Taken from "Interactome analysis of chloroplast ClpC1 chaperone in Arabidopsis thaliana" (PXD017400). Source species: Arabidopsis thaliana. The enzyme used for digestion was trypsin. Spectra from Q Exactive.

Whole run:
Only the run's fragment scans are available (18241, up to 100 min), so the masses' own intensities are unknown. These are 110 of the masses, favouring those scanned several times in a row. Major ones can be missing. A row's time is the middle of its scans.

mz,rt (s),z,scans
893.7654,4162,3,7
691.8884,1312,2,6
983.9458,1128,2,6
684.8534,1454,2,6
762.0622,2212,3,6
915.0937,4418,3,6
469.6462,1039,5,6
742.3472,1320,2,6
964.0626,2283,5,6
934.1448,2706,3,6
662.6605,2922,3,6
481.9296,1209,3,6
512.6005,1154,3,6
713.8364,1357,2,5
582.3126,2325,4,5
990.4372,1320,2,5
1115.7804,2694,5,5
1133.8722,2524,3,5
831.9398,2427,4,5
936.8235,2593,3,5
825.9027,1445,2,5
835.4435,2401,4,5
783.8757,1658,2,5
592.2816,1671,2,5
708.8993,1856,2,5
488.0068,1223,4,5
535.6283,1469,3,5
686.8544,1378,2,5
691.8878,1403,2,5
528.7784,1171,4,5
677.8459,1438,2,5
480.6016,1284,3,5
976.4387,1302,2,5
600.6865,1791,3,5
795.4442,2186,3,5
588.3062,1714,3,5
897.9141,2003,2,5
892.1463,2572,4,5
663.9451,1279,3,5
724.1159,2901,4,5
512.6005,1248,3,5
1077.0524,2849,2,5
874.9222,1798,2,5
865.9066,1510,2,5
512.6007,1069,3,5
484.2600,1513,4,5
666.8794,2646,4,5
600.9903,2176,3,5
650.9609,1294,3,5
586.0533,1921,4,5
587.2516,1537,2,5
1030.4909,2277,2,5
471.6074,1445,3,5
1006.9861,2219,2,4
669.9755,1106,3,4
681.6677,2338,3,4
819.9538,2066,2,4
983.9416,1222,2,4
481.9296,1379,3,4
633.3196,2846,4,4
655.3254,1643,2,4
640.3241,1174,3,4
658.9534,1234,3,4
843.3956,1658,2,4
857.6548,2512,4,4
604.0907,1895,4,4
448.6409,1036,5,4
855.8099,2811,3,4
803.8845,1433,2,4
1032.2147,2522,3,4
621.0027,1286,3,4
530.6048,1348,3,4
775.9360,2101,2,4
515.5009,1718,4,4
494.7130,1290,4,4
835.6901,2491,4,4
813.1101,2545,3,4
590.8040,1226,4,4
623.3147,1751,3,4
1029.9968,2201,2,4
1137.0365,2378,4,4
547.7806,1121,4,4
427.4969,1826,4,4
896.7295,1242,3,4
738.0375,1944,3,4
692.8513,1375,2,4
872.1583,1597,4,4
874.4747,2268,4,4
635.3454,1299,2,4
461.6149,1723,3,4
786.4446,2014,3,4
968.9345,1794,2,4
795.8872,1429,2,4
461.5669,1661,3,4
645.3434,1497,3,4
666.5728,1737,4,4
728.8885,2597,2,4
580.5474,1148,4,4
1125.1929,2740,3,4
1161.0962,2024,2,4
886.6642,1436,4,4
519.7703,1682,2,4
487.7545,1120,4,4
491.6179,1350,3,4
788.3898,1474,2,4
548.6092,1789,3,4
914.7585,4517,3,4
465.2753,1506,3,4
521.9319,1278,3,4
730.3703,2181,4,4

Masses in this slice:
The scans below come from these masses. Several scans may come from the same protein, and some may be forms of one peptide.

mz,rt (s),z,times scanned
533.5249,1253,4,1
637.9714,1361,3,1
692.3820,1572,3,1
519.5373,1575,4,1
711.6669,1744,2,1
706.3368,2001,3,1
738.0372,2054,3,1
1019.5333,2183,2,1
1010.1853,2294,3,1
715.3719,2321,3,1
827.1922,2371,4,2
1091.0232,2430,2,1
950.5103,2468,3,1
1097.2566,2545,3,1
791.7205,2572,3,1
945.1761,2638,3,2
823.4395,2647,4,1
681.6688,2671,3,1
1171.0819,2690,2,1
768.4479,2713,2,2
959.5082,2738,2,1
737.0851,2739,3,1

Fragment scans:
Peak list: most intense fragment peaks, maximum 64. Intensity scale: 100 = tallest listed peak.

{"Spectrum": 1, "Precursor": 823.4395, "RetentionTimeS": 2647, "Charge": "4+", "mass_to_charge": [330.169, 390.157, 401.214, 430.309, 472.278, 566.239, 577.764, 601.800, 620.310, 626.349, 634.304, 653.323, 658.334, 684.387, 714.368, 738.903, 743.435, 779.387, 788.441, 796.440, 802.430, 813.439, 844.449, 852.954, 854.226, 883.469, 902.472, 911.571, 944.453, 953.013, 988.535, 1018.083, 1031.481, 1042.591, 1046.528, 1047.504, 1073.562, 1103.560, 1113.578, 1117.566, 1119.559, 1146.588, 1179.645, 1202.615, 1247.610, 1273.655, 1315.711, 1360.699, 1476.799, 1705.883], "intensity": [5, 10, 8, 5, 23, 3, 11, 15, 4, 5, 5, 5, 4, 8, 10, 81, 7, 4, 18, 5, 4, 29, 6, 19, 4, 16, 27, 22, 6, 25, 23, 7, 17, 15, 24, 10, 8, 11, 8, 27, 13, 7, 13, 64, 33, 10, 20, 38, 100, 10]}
Leading candidate: VN[Deamidated]DKLLEPYEIATVEVPEAHMGPVVELLGK
Est. probability: 90%
Could also be: none
Protein: Putative elongation factor TypA-like SVR3, chloroplastic (SVR3, F4K410)
Peak labels: y14 at 1476.799; y14^2 at 738.903; b10 at 1202.615; y25^2 at 1360.699; b7 at 813.439; y17^2 at 902.472; y18^2 at 953.013; y19^2 at 988.535; y9 at 911.571; y16^2 at 852.954; y15^2 at 788.441; b10^2 at 601.800; y10 at 1042.591; y11 at 1179.645; b6 at 684.387; b9 at 1073.562; y16-NH3^2 at 844.449; TVE internal at 330.169; y4 at 430.309; b11^2 at 658.334; PEAHM internal at 566.239

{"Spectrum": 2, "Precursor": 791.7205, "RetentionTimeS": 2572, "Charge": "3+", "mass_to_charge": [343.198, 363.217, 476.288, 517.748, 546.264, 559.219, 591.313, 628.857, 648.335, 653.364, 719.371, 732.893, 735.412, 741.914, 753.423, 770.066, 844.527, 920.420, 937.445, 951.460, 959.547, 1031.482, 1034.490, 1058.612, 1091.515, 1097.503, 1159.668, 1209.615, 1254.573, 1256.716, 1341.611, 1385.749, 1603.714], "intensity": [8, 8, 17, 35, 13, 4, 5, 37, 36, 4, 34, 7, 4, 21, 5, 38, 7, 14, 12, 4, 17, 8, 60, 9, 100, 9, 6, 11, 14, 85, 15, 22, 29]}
Leading candidate: GTAILNTVFDSYGPW[Dioxidation]AGDISTR
Est. probability: 90%
Could also be: none
Protein: Putative elongation factor TypA-like SVR3, chloroplastic (SVR3, F4K410)
Peak labels: y10 at 1091.515; y9 at 1034.490; y6 at 648.335; y9^2 at 517.748; y7 at 719.371; y14 at 1603.714; y4 at 476.288; y12 at 1341.611; y8-NH3 at 920.420; y11 at 1254.573; y10^2 at 546.264; y8 at 937.445; b4 at 343.198; b8-NH3 at 753.423; y5 at 591.313; PW[Dioxidation]AGD internal at 559.219; b7-H2O at 653.364

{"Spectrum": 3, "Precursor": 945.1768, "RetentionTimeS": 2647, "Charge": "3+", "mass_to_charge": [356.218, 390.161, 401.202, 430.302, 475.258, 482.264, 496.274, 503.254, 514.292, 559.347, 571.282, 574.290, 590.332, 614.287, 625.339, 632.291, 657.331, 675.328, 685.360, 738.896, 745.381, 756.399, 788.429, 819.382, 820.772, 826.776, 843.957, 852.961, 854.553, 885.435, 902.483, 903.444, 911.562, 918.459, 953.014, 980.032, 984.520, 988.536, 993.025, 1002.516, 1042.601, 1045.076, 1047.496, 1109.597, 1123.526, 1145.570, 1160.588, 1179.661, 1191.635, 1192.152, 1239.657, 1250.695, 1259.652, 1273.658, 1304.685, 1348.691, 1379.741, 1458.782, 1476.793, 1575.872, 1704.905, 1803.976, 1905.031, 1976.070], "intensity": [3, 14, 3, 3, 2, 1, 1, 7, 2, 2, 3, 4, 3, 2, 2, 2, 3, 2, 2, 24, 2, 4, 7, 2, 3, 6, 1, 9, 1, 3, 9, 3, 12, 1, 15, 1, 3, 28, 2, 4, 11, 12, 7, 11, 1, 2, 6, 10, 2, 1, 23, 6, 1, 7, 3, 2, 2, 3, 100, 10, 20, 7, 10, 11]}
Against scan 1, the neutral mass is about 457.22 Da lighter. Recurring here: scan 1's y11, y14, y14^2, y15^2, y16^2, y17^2, y18^2 and y19^2. Shifted by that mass: that scan's b7 to 356.218 (b3 here), b10 to 745.381 (b6 here).
Leading candidate: LLEPYEIATVEVPEAHMGPVVELLGK
Est. probability: 99%
Could also be: none
Protein: Putative elongation factor TypA-like SVR3, chloroplastic (SVR3, F4K410)
Peak labels: y14 at 1476.793; y19^2 at 988.536; y14^2 at 738.896; y23^2 at 1239.657; y16 at 1704.905; y18^2 at 953.014; y20^2 at 1045.076; y9 at 911.562; y10 at 1042.601; y19 at 1976.070; y21^2 at 1109.597; y18 at 1905.031; y11 at 1179.661; y15 at 1575.872; y16^2 at 852.961; y17^2 at 902.483; y15^2 at 788.429; LEPY internal at 503.254; y17 at 1803.976; y23^3 at 826.776; y12 at 1250.695; PYEIA internal at 574.290; b3 at 356.218; y14-H2O at 1458.782; y4 at 430.302; ATVE internal at 401.202; y11^2 at 590.332; b6 at 745.381; y13 at 1379.741; y5 at 559.347; y16-H2O^2 at 843.957; y19-NH3^2 at 980.032

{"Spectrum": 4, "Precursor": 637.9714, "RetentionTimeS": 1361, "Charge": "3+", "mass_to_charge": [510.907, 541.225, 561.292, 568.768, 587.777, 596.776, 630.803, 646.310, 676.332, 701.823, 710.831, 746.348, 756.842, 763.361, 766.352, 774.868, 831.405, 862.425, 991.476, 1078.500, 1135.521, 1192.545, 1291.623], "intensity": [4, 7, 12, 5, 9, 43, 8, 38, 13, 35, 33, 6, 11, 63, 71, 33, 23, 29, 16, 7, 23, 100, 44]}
Leading candidate: SYIQEVGGSEVSDEERK
Est. probability: 99%
Could also be: none
Protein: Selenoprotein O (AXX17_At5g12450, A0A178U9F5)
Peak labels: y11 at 1192.545; y14-NH3^2 at 766.352; y6 at 763.361; y12 at 1291.623; y11^2 at 596.776; y12^2 at 646.310; y13-H2O^2 at 701.823; y14^2 at 774.868; y13^2 at 710.831; y7 at 862.425; y10 at 1135.521; y15^2 at 831.405; y8 at 991.476; y5 at 676.332; y4 at 561.292; y11-H2O^2 at 587.777; y9 at 1078.500

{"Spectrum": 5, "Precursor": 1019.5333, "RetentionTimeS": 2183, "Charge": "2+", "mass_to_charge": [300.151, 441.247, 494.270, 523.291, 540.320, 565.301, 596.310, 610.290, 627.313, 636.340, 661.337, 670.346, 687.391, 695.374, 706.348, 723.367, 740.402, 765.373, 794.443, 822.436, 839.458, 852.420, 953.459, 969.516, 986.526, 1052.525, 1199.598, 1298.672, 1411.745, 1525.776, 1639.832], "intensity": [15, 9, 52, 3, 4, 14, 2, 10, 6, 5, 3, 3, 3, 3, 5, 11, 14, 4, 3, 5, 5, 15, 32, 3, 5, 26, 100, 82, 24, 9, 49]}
Leading candidate: AEVVNNLVFVTSEAAPYSK
Est. probability: 99%
Could also be: none
Protein: Starch synthase 1, chloroplastic/amyloplastic (SS1, Q9FNF2)
Peak labels: y11 at 1199.598; y12 at 1298.672; y4 at 494.270; y15 at 1639.832; y9 at 953.459; y10 at 1052.525; y13 at 1411.745; b3 at 300.151; y8 at 852.420; y5 at 565.301; b7 at 740.402; b7-NH3 at 723.367; b6-NH3 at 610.290; y14 at 1525.776; VNNL internal at 441.247; b6 at 627.313; b8-NH3 at 822.436; y6 at 636.340; b8 at 839.458; b9 at 986.526; y7 at 765.373; b9-NH3 at 969.516

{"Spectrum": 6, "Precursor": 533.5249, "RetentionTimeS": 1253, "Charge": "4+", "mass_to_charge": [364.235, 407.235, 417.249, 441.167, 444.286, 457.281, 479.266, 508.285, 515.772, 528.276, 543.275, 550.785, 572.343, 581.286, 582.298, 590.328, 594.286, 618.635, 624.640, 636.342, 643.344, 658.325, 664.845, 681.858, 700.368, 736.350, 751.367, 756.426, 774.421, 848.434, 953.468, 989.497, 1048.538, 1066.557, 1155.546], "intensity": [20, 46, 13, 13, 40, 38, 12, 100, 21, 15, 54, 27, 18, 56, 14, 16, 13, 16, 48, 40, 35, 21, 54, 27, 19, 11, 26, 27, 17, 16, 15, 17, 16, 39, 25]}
Leading candidate: LIHDDKGSVTISNDGATIM[Oxidation]K
Est. probability: 90%
Could also be: none
Protein: T-complex protein 1 subunit eta (CCT7, Q9SF16)
Peak labels: y4 at 508.285; y3 at 407.235; y4-CH4SO at 444.286; y6 at 636.342; b10 at 1066.557; b13-H2O^2 at 681.858; y7 at 751.367; b3 at 364.235; y6-CH4SO at 572.343; b8-H2O at 848.434; b11^2 at 590.328; b10-H2O at 1048.538; b5 at 594.286; b4 at 479.266

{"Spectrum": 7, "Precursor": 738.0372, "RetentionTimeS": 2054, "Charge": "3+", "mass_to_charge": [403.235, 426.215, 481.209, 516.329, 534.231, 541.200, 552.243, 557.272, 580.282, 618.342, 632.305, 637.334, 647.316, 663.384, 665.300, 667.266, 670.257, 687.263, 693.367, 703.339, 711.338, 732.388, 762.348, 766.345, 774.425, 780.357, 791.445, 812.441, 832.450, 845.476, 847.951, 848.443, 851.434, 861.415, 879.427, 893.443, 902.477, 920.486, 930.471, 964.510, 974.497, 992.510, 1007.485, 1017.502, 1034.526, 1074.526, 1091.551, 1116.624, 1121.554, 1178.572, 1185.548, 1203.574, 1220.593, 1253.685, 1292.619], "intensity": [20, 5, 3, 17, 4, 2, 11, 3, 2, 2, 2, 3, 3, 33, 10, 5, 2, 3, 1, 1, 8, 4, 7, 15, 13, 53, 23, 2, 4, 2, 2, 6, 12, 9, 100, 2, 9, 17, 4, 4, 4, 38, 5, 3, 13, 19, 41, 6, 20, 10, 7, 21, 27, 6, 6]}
Leading candidate: no peptide assigned
Seems to contain ions of: LGEHNIDVLEGNEQFINAAK (3+, m/z 737.71): y6 at 663.384; y7 at 791.445; y8 at 920.486; y9 at 1034.526; y10 at 1091.551; y11 at 1220.593

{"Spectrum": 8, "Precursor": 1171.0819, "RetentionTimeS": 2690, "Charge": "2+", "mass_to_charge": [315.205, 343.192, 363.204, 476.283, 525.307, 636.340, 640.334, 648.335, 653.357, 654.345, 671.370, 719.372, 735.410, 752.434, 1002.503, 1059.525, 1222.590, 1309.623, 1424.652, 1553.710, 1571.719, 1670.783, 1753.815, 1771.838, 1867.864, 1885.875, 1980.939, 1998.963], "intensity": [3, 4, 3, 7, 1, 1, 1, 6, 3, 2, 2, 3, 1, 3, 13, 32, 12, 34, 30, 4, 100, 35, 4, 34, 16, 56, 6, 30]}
Compared with scan 2, the neutral mass is about 31.99 Da lighter. Shared peaks include that scan's y4, y6 and y7. Shifted by that mass: that scan's y9 to 1002.503, y10 to 1059.525, y11 to 1222.590, y12 to 1309.623, y14 to 1571.719.
Leading candidate: GTAILNTVFDSYGPWAGDISTR
Est. probability: 99%
Could also be: none
Protein: Putative elongation factor TypA-like SVR3, chloroplastic (SVR3, F4K410)
Peak labels: y14 at 1571.719; y17 at 1885.875; y15 at 1670.783; y12 at 1309.623; y16 at 1771.838; y10 at 1059.525; y13 at 1424.652; y18 at 1998.963; y17-H2O at 1867.864; y9 at 1002.503; y11 at 1222.590; y4 at 476.283; y18-H2O at 1980.939; y6 at 648.335; y16-H2O at 1753.815; y14-H2O at 1553.710; y7 at 719.372; y3 at 363.204; b8-H2O at 752.434; b7-H2O at 653.357; b7-NH3 at 654.345; b7 at 671.370

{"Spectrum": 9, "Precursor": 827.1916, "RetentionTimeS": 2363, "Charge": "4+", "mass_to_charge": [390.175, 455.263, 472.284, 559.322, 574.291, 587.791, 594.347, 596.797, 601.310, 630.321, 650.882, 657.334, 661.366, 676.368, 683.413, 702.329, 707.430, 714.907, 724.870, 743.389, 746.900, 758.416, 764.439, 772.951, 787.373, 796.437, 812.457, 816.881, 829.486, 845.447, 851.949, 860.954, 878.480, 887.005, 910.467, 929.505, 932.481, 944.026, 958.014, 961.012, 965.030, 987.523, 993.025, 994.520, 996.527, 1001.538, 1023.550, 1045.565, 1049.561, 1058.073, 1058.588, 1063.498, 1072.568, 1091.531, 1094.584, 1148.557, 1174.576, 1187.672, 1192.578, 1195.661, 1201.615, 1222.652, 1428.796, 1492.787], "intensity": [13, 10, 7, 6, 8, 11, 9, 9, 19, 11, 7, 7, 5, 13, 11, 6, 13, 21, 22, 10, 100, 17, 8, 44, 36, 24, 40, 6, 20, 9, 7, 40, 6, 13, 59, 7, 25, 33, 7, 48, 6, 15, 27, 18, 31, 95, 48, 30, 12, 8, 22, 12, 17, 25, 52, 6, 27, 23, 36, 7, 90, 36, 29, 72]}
Leading candidate: VNDKLLEPYEIATVEVPEAHM[Oxidation]GPVVELLGK
Est. probability: 90%
Could also be: none
Protein: Putative elongation factor TypA-like SVR3, chloroplastic (SVR3, F4K410)
Peak labels: y14^2 at 746.900; b10 at 1201.615; y14 at 1492.787; y18^2 at 961.012; b7 at 812.457; y16^2 at 860.954; y19^2 at 996.527; y14-CH4SO at 1428.796; y15^2 at 796.437; y10 at 1058.588; b10^2 at 601.310; b9 at 1072.568; y19-H2O^2 at 987.523; b6 at 683.413; b8^2 at 455.263; PYEIA internal at 574.291; y15-CH4SO^2 at 764.439; y11 at 1195.661; y16-H2O^2 at 851.949

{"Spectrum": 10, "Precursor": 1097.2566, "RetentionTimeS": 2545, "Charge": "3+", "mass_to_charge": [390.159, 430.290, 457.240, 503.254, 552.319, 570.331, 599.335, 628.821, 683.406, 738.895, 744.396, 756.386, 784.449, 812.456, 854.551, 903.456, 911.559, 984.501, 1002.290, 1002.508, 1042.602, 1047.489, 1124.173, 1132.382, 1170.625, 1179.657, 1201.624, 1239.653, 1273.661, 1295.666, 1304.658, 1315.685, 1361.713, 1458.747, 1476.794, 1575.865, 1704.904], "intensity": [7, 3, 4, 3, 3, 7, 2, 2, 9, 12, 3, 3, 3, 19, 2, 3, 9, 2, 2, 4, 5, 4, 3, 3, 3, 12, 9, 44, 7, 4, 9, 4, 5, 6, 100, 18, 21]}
Compared with scan 1, this peptide measures about 0.98 Da lighter. Shared peaks include that scan's y9, y10, y11, y14 and y14^2. Moved by the same mass: that scan's b6 to 683.406, b7 to 812.456, b10 to 1201.624.
Leading candidate: VNDKLLEPYEIATVEVPEAHMGPVVELLGK
Est. probability: 90%
Could also be: none
Protein: Putative elongation factor TypA-like SVR3, chloroplastic (SVR3, F4K410)
Peak labels: y14 at 1476.794; y23^2 at 1239.653; y16 at 1704.904; b7 at 812.456; y15 at 1575.865; y11 at 1179.657; y14^2 at 738.895; y9 at 911.559; b10 at 1201.624; b6 at 683.406; b5 at 570.331; y13-H2O at 1361.713; y10 at 1042.602; y24-NH3^2 at 1295.666; b4 at 457.240; LEPY internal at 503.254; b5-H2O at 552.319

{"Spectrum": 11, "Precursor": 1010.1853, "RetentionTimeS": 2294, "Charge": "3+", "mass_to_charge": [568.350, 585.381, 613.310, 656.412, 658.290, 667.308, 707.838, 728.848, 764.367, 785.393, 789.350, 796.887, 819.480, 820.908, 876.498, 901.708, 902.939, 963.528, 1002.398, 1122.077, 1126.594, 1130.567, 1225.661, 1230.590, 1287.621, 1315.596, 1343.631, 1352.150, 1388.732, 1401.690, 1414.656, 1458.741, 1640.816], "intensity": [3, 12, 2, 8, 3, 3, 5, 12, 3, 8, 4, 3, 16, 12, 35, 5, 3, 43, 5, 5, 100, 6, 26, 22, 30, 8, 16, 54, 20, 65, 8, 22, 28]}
Leading candidate: LIVEDTDTSRPNDIAYVYSGYAPLSIR
Est. probability: 99%
Could also be: none
Protein: Vacuolar protein-sorting-associated protein 33 homolog (VPS33, Q94KJ7)
Peak labels: y10 at 1126.594; y25^2 at 1401.690; y24^2 at 1352.150; y9 at 963.528; y8 at 876.498; y23^2 at 1287.621; b15 at 1640.816; y11 at 1225.661; y12 at 1388.732; y24-NH3^2 at 1343.631; y7 at 819.480; y5 at 585.381; b15^2 at 820.908; b13^2 at 728.848; b14^2 at 785.393; y6 at 656.412; b10 at 1130.567; y20^2 at 1122.077; y5-NH3 at 568.350

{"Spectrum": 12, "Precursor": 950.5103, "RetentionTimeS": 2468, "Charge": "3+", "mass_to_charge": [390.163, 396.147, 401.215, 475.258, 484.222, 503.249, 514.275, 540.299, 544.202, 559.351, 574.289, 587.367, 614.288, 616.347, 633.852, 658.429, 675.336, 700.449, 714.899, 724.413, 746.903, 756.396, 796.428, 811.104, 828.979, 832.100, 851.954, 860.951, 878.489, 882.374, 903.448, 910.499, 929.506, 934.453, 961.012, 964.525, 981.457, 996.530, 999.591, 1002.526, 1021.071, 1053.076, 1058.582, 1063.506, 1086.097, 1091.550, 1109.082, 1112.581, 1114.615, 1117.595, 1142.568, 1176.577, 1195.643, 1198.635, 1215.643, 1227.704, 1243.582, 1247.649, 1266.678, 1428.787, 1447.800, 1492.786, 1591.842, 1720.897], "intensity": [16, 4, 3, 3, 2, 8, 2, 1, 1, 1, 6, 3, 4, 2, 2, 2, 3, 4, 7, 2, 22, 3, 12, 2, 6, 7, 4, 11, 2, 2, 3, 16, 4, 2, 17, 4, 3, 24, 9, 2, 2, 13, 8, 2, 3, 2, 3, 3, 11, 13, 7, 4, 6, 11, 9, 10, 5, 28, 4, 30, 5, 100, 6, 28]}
Relative to scan 3, the neutral mass is about 16.00 Da heavier. Recurring here: scan 3's y5. Shifted by that mass, divided by the ion's charge: that scan's y10 to 1058.582, y11 to 1195.643, y12 to 1266.678, y14 to 1492.786, y14^2 to 746.903.
Leading candidate: LLEPYEIATVEVPEAHM[Oxidation]GPVVELLGK
Est. probability: 99%
Could also be: none
Protein: Putative elongation factor TypA-like SVR3, chloroplastic (SVR3, F4K410)
Peak labels: y14 at 1492.786; y14-CH4SO at 1428.787; y23^2 at 1247.649; y16 at 1720.897; y19^2 at 996.530; y14^2 at 746.903; y18^2 at 961.012; y17^2 at 910.499; y20^2 at 1053.076; y21^2 at 1117.595; y15^2 at 796.428; y16^2 at 860.951; LEPY internal at 503.249; y10 at 1058.582; y23^3 at 832.100; y14-CH4SO^2 at 714.899; y11 at 1195.643; PYEIA internal at 574.289; y15 at 1591.842; y16-H2O^2 at 851.954; y19-CH4SO^2 at 964.525; y12 at 1266.678; b8 at 929.506; y21-NH3^2 at 1109.082; PYEIAT internal at 675.336; y17-CH4SO^2 at 878.489; y20-CH4SO^2 at 1021.071; y12^2 at 633.852; y5 at 559.351

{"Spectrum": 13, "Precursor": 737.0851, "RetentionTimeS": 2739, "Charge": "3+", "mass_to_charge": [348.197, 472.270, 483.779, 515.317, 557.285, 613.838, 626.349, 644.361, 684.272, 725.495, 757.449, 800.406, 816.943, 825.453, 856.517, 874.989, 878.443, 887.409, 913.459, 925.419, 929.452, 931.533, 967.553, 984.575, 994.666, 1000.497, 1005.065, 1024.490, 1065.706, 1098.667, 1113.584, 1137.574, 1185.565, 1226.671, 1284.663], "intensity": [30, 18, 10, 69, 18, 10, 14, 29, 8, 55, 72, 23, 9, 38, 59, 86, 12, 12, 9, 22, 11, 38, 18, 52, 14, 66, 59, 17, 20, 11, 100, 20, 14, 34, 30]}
Leading candidate: SLFLVNDW[Dioxidation]HAGLVPILLAAK
Est. probability: 35%
Could also be: none
Protein: Starch synthase 1, chloroplastic/amyloplastic (SS1, Q9FNF2), if the peptide is right
Peak labels: y16^2 at 874.989; y18^2 at 1005.065; y7 at 725.495; y17^2 at 931.533; y15^2 at 825.453; b3 at 348.197; y11 at 1065.706; y10 at 994.666; y15-NH3^2 at 816.943

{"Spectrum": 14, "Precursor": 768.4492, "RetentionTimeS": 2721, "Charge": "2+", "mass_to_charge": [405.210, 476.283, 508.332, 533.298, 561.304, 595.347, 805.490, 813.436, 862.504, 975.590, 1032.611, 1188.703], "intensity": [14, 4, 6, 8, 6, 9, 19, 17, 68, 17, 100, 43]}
Leading candidate: AYLGVGLGPLSFLTK
Est. probability: 99%
Could also be: none
Protein: Zeaxanthin epoxidase, chloroplastic (ZEP, Q9FGC7)
Peak labels: y10 at 1032.611; y8 at 862.504; y12 at 1188.703; y7 at 805.490; y9 at 975.590; b4 at 405.210; y5 at 595.347; b6 at 561.304

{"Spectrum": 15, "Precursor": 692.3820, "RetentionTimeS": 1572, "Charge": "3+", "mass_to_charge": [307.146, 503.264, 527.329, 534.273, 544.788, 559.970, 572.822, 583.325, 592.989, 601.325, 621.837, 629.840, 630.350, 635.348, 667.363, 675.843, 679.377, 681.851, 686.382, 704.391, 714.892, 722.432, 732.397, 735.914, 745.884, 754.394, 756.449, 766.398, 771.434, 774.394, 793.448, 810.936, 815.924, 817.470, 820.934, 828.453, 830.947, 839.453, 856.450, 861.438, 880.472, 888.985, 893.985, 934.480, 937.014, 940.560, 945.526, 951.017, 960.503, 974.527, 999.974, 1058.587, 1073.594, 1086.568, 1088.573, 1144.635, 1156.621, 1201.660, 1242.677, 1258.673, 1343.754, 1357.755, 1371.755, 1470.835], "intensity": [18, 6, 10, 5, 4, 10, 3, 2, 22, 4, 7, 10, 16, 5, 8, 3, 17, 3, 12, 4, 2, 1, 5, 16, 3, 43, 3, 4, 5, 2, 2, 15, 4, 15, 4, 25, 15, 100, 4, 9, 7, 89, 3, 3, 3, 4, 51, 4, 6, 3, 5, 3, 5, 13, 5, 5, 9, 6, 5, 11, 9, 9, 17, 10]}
Leading candidate: GQIVGIHQRPGDLGLNIC[Carbamidomethyl]K
Est. probability: 99%
Could also be: none
Protein: Putative elongation factor TypA-like SVR3, chloroplastic (SVR3, F4K410)
Peak labels: y15^2 at 839.453; y16^2 at 888.985; y17^2 at 945.526; y13^2 at 754.394; b16^2 at 828.453; y16^3 at 592.989; y2 at 307.146; b13 at 1371.755; y7 at 817.470; y14^2 at 810.936; y10 at 1086.568; b13^2 at 686.382; b12 at 1258.673; b12^2 at 629.840; a13 at 1343.754; y16-NH3^2 at 880.472; y11^2 at 621.837; y11 at 1242.677; y4 at 534.273; b15^2 at 771.434; y17-NH3^2 at 937.014; y13-NH3^2 at 745.884; b14^2 at 714.892

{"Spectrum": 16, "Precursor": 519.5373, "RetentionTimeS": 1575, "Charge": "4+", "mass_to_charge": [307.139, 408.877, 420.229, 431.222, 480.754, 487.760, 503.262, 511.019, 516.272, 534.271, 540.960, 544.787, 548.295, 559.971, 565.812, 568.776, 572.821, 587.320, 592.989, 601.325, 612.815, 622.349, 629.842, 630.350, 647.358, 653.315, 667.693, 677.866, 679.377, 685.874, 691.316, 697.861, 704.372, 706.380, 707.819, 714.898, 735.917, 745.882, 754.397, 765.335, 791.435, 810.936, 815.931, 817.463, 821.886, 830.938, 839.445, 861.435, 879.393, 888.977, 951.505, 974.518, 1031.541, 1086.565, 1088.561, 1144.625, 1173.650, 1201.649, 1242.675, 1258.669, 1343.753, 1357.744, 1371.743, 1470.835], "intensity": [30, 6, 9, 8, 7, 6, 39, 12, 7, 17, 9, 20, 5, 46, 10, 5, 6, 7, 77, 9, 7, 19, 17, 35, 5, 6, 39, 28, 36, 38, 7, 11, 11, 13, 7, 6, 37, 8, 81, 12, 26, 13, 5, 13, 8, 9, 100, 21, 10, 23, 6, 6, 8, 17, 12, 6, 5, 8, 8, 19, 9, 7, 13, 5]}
The same neutral mass as scan 15, in a different charge state and at about the same time. The peaks in common include scan 15's y7, y10, y11, y13^2, y14^2, y15^2, y16^2 and y16^3.
Leading candidate: GQIVGIHQRPGDLGLNIC[Carbamidomethyl]K
Est. probability: 99%
Could also be: none
Protein: Putative elongation factor TypA-like SVR3, chloroplastic (SVR3, F4K410)
Peak labels: y15^2 at 839.445; y13^2 at 754.397; y16^3 at 592.989; y15^3 at 559.971; y13^3 at 503.262; y12^2 at 685.874; y2 at 307.139; b13-NH3^2 at 677.866; y16^2 at 888.977; b12 at 1258.669; y10 at 1086.565; y4 at 534.271; b12^2 at 629.842; b13 at 1371.743; y7 at 817.463; y14^2 at 810.936; b14-NH3^2 at 706.380; y6 at 704.372; a13 at 1343.753; y3 at 420.229; y14^3 at 540.960; y15-NH3^2 at 830.938; y13-NH3^2 at 745.882; y11 at 1242.675; b14^2 at 714.898; y5 at 647.358

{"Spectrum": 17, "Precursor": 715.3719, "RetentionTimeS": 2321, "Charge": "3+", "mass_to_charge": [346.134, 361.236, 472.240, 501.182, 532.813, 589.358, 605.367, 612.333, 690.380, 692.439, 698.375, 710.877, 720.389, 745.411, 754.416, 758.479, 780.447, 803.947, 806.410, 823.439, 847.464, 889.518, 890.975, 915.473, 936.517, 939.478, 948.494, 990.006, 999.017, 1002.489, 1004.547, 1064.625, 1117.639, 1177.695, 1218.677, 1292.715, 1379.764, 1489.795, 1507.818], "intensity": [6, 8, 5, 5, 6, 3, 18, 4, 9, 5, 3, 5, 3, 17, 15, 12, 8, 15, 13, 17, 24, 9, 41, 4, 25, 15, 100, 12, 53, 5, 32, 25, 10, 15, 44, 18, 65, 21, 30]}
Leading candidate: FTDSSVQSDIKLW[Dioxidation]PFTLK
Est. probability: 90%
Could also be: none
Protein: Heat shock 70 kDa protein 3 (HSP70-3, O65719)
Peak labels: y16^2 at 948.494; y11 at 1379.764; y17^2 at 999.017; y15^2 at 890.975; y12 at 1507.818; y7 at 936.517; y8 at 1064.625; y14^2 at 847.464; y12-H2O at 1489.795; y5 at 605.367; y10 at 1292.715; y12-H2O^2 at 745.411; y6 at 823.439; y12^2 at 754.416; y16-H2O^2 at 939.478; y13^2 at 803.947; y9 at 1177.695; y6-NH3 at 806.410; y17-H2O^2 at 990.006; y11^2 at 690.380; y8^2 at 532.813; b3-H2O at 346.134; y9^2 at 589.358

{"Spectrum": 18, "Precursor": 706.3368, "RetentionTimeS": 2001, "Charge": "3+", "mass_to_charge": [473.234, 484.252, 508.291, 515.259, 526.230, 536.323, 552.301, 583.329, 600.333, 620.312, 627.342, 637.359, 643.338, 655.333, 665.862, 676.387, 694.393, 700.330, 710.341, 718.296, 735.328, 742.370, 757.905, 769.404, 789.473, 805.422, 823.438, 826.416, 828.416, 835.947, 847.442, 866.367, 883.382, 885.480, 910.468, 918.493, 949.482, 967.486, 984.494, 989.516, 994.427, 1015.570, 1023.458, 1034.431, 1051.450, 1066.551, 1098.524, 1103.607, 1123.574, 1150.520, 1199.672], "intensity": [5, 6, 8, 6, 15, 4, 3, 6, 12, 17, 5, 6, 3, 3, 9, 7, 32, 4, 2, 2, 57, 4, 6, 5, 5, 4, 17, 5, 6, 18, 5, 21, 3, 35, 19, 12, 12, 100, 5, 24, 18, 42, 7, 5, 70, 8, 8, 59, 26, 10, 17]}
Leading candidate: RGQMFDMQGVGSEGTTFLR
Est. probability: 99%
Could also be: none
Protein: Putative elongation factor TypA-like SVR3, chloroplastic (SVR3, F4K410)
Peak labels: y9 at 967.486; b9 at 1051.450; b6 at 735.328; y6 at 694.393; y11 at 1123.574; b7 at 866.367; y8 at 910.468; b8 at 994.427; y7 at 823.438; b9^2 at 526.230; y9-H2O at 949.482; b10 at 1150.520; y10 at 1066.551; a9 at 1023.458; y6-H2O at 676.387; y9^2 at 484.252; y5 at 637.359; b4 at 473.234; b9-NH3 at 1034.431; precursor-H2O^3 at 700.330; y7-H2O at 805.422; y4 at 536.323; b6-NH3 at 718.296

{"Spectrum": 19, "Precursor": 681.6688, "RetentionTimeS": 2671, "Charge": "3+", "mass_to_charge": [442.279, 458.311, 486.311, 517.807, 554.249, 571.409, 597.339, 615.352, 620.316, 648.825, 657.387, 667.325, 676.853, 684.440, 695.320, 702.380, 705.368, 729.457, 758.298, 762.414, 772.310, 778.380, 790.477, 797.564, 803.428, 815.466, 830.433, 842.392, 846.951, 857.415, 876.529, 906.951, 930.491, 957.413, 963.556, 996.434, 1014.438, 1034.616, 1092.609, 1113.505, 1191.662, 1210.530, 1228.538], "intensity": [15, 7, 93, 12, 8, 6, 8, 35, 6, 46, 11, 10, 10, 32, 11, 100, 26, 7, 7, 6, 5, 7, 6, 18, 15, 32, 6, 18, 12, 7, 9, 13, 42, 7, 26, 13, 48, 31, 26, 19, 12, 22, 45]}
Leading candidate: VEIESLFDGVDLSEPLTR with an aluminium ion in place of three protons (+23.958 Da) (unlocalised)
Est. probability: 90%
Could also be: none
Protein: Heat shock 70 kDa protein BIP2 (BIP2, Q39043)
Peak labels: y6 at 702.380; y4 at 486.311; b9 at 1014.438; b11 at 1228.538; y8 at 930.491; y5 at 615.352; y7 at 815.466; b11-H2O at 1210.530; b10 at 1113.505; b7 at 842.392; b9-H2O at 996.434; b6 at 695.320; a6 at 667.325; y5-H2O at 597.339; b8 at 957.413

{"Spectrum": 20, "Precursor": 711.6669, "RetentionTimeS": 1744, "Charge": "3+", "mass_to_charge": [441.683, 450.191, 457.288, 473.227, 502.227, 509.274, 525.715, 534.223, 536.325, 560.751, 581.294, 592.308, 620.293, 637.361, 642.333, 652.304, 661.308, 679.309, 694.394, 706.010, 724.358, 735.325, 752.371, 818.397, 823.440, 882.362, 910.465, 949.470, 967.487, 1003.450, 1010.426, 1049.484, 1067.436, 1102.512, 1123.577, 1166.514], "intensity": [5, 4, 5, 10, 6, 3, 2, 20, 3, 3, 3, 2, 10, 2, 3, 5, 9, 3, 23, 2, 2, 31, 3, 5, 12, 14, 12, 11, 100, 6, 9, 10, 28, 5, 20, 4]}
Against scan 18, this peptide measures about 15.99 Da heavier. The peaks in common include scan 18's b6, y4, y5, y6, y7, y8, y9 and y11. Shifted by that mass, divided by the ion's charge: that scan's b7 to 882.362, b8 to 1010.426, b9 to 1067.436, b9^2 to 534.223, b10 to 1166.514.
Leading candidate: RGQMFDM[Oxidation]QGVGSEGTTFLR
Est. probability: 99%
Could also be: none
Protein: Putative elongation factor TypA-like SVR3, chloroplastic (SVR3, F4K410)
Peak labels: y9 at 967.487; b6 at 735.325; b9 at 1067.436; y6 at 694.394; b9^2 at 534.223; y11 at 1123.577; b7 at 882.362; y8 at 910.465; y7 at 823.440; y9-H2O at 949.470; b4 at 473.227; b5 at 620.293; b8 at 1010.426; b9-CH4SO at 1003.450; b7^2 at 441.683; b10-CH4SO at 1102.512; b10 at 1166.514; y4 at 536.325; a5 at 592.308; y5 at 637.361; b9-NH3^2 at 525.715

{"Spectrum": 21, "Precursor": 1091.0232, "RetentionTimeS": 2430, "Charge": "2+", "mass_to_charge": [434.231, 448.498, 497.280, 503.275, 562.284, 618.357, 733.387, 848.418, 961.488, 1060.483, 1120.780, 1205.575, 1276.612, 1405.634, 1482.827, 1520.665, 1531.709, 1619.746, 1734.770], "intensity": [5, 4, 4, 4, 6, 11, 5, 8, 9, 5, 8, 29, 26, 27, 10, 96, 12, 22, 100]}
Leading candidate: VYAIDVDEADELDDALSATR
Est. probability: 99%
Could also be: none
Protein: Ribonuclease II, chloroplastic/mitochondrial (RNR1, Q6NQJ6)
Peak labels: y16 at 1734.770; y14 at 1520.665; y11 at 1205.575; y13 at 1405.634; y12 at 1276.612; y15 at 1619.746; y6 at 618.357; y9 at 961.488; y8 at 848.418; b5 at 562.284; y4 at 434.231; y7 at 733.387

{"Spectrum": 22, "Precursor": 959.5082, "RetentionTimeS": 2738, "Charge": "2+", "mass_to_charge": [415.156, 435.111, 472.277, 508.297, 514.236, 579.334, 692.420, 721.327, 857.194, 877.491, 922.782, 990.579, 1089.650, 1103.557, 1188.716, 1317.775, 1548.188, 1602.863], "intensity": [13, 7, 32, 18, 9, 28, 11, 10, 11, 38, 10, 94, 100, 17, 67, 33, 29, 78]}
Leading candidate: DTVGGGNEVVLNALAGYLR
Est. probability: 99%
Could also be: none
Protein: DNA photolyase (At4g25290, F4JSJ6)
Peak labels: y10 at 1089.650; y9 at 990.579; y16 at 1602.863; y11 at 1188.716; y8 at 877.491; y12 at 1317.775; y5 at 579.334; y4 at 508.297; y6 at 692.420

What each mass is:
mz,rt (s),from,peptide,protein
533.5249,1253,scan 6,LIHDDKGSVTISNDGATIM[Oxidation]K,CCT7
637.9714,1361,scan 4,SYIQEVGGSEVSDEERK,Selenoprotein O (A0A178U9F5)
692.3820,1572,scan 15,GQIVGIHQRPGDLGLNIC[Carbamidomethyl]K,SVR3
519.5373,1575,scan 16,GQIVGIHQRPGDLGLNIC[Carbamidomethyl]K,SVR3
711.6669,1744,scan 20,RGQMFDM[Oxidation]QGVGSEGTTFLR,SVR3
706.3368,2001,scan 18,RGQMFDMQGVGSEGTTFLR,SVR3
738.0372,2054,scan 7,unlabelled,-
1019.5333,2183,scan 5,AEVVNNLVFVTSEAAPYSK,SS1
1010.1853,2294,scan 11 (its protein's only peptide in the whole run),LIVEDTDTSRPNDIAYVYSGYAPLSIR,VPS33 (rests on one peptide)
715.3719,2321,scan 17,FTDSSVQSDIKLW[Dioxidation]PFTLK,HSP70-3
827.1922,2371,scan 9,VNDKLLEPYEIATVEVPEAHM[Oxidation]GPVVELLGK,SVR3
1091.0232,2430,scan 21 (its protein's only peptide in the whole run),VYAIDVDEADELDDALSATR,RNR1 (rests on one peptide)
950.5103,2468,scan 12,LLEPYEIATVEVPEAHM[Oxidation]GPVVELLGK,SVR3
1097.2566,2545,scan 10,VNDKLLEPYEIATVEVPEAHMGPVVELLGK,SVR3
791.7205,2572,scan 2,GTAILNTVFDSYGPW[Dioxidation]AGDISTR,SVR3
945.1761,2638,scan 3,LLEPYEIATVEVPEAHMGPVVELLGK,SVR3
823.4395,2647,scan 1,VN[Deamidated]DKLLEPYEIATVEVPEAHMGPVVELLGK,SVR3
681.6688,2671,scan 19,VEIESLFDGVDLSEPLTR with an aluminium ion in place of three protons (+23.958 Da) (unlocalised),BIP2
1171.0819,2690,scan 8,GTAILNTVFDSYGPWAGDISTR,SVR3
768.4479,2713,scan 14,AYLGVGLGPLSFLTK,ZEP
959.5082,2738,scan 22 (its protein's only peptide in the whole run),DTVGGGNEVVLNALAGYLR,DNA photolyase (F4JSJ6) (rests on one peptide)
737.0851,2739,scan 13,SLFLVNDW[Dioxidation]HAGLVPILLAAK (only a guess),"SS1, if the peptide is right"

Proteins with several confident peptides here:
- Scans 1, 2, 3, 8, 9, 10, 12, 15, 16, 18 and 20: 5 peptides of Putative elongation factor TypA-like SVR3, chloroplastic (SVR3, F4K410). These scans cover residues 469-498, 500-518, 539-560 and 598-616 of its 675 residues.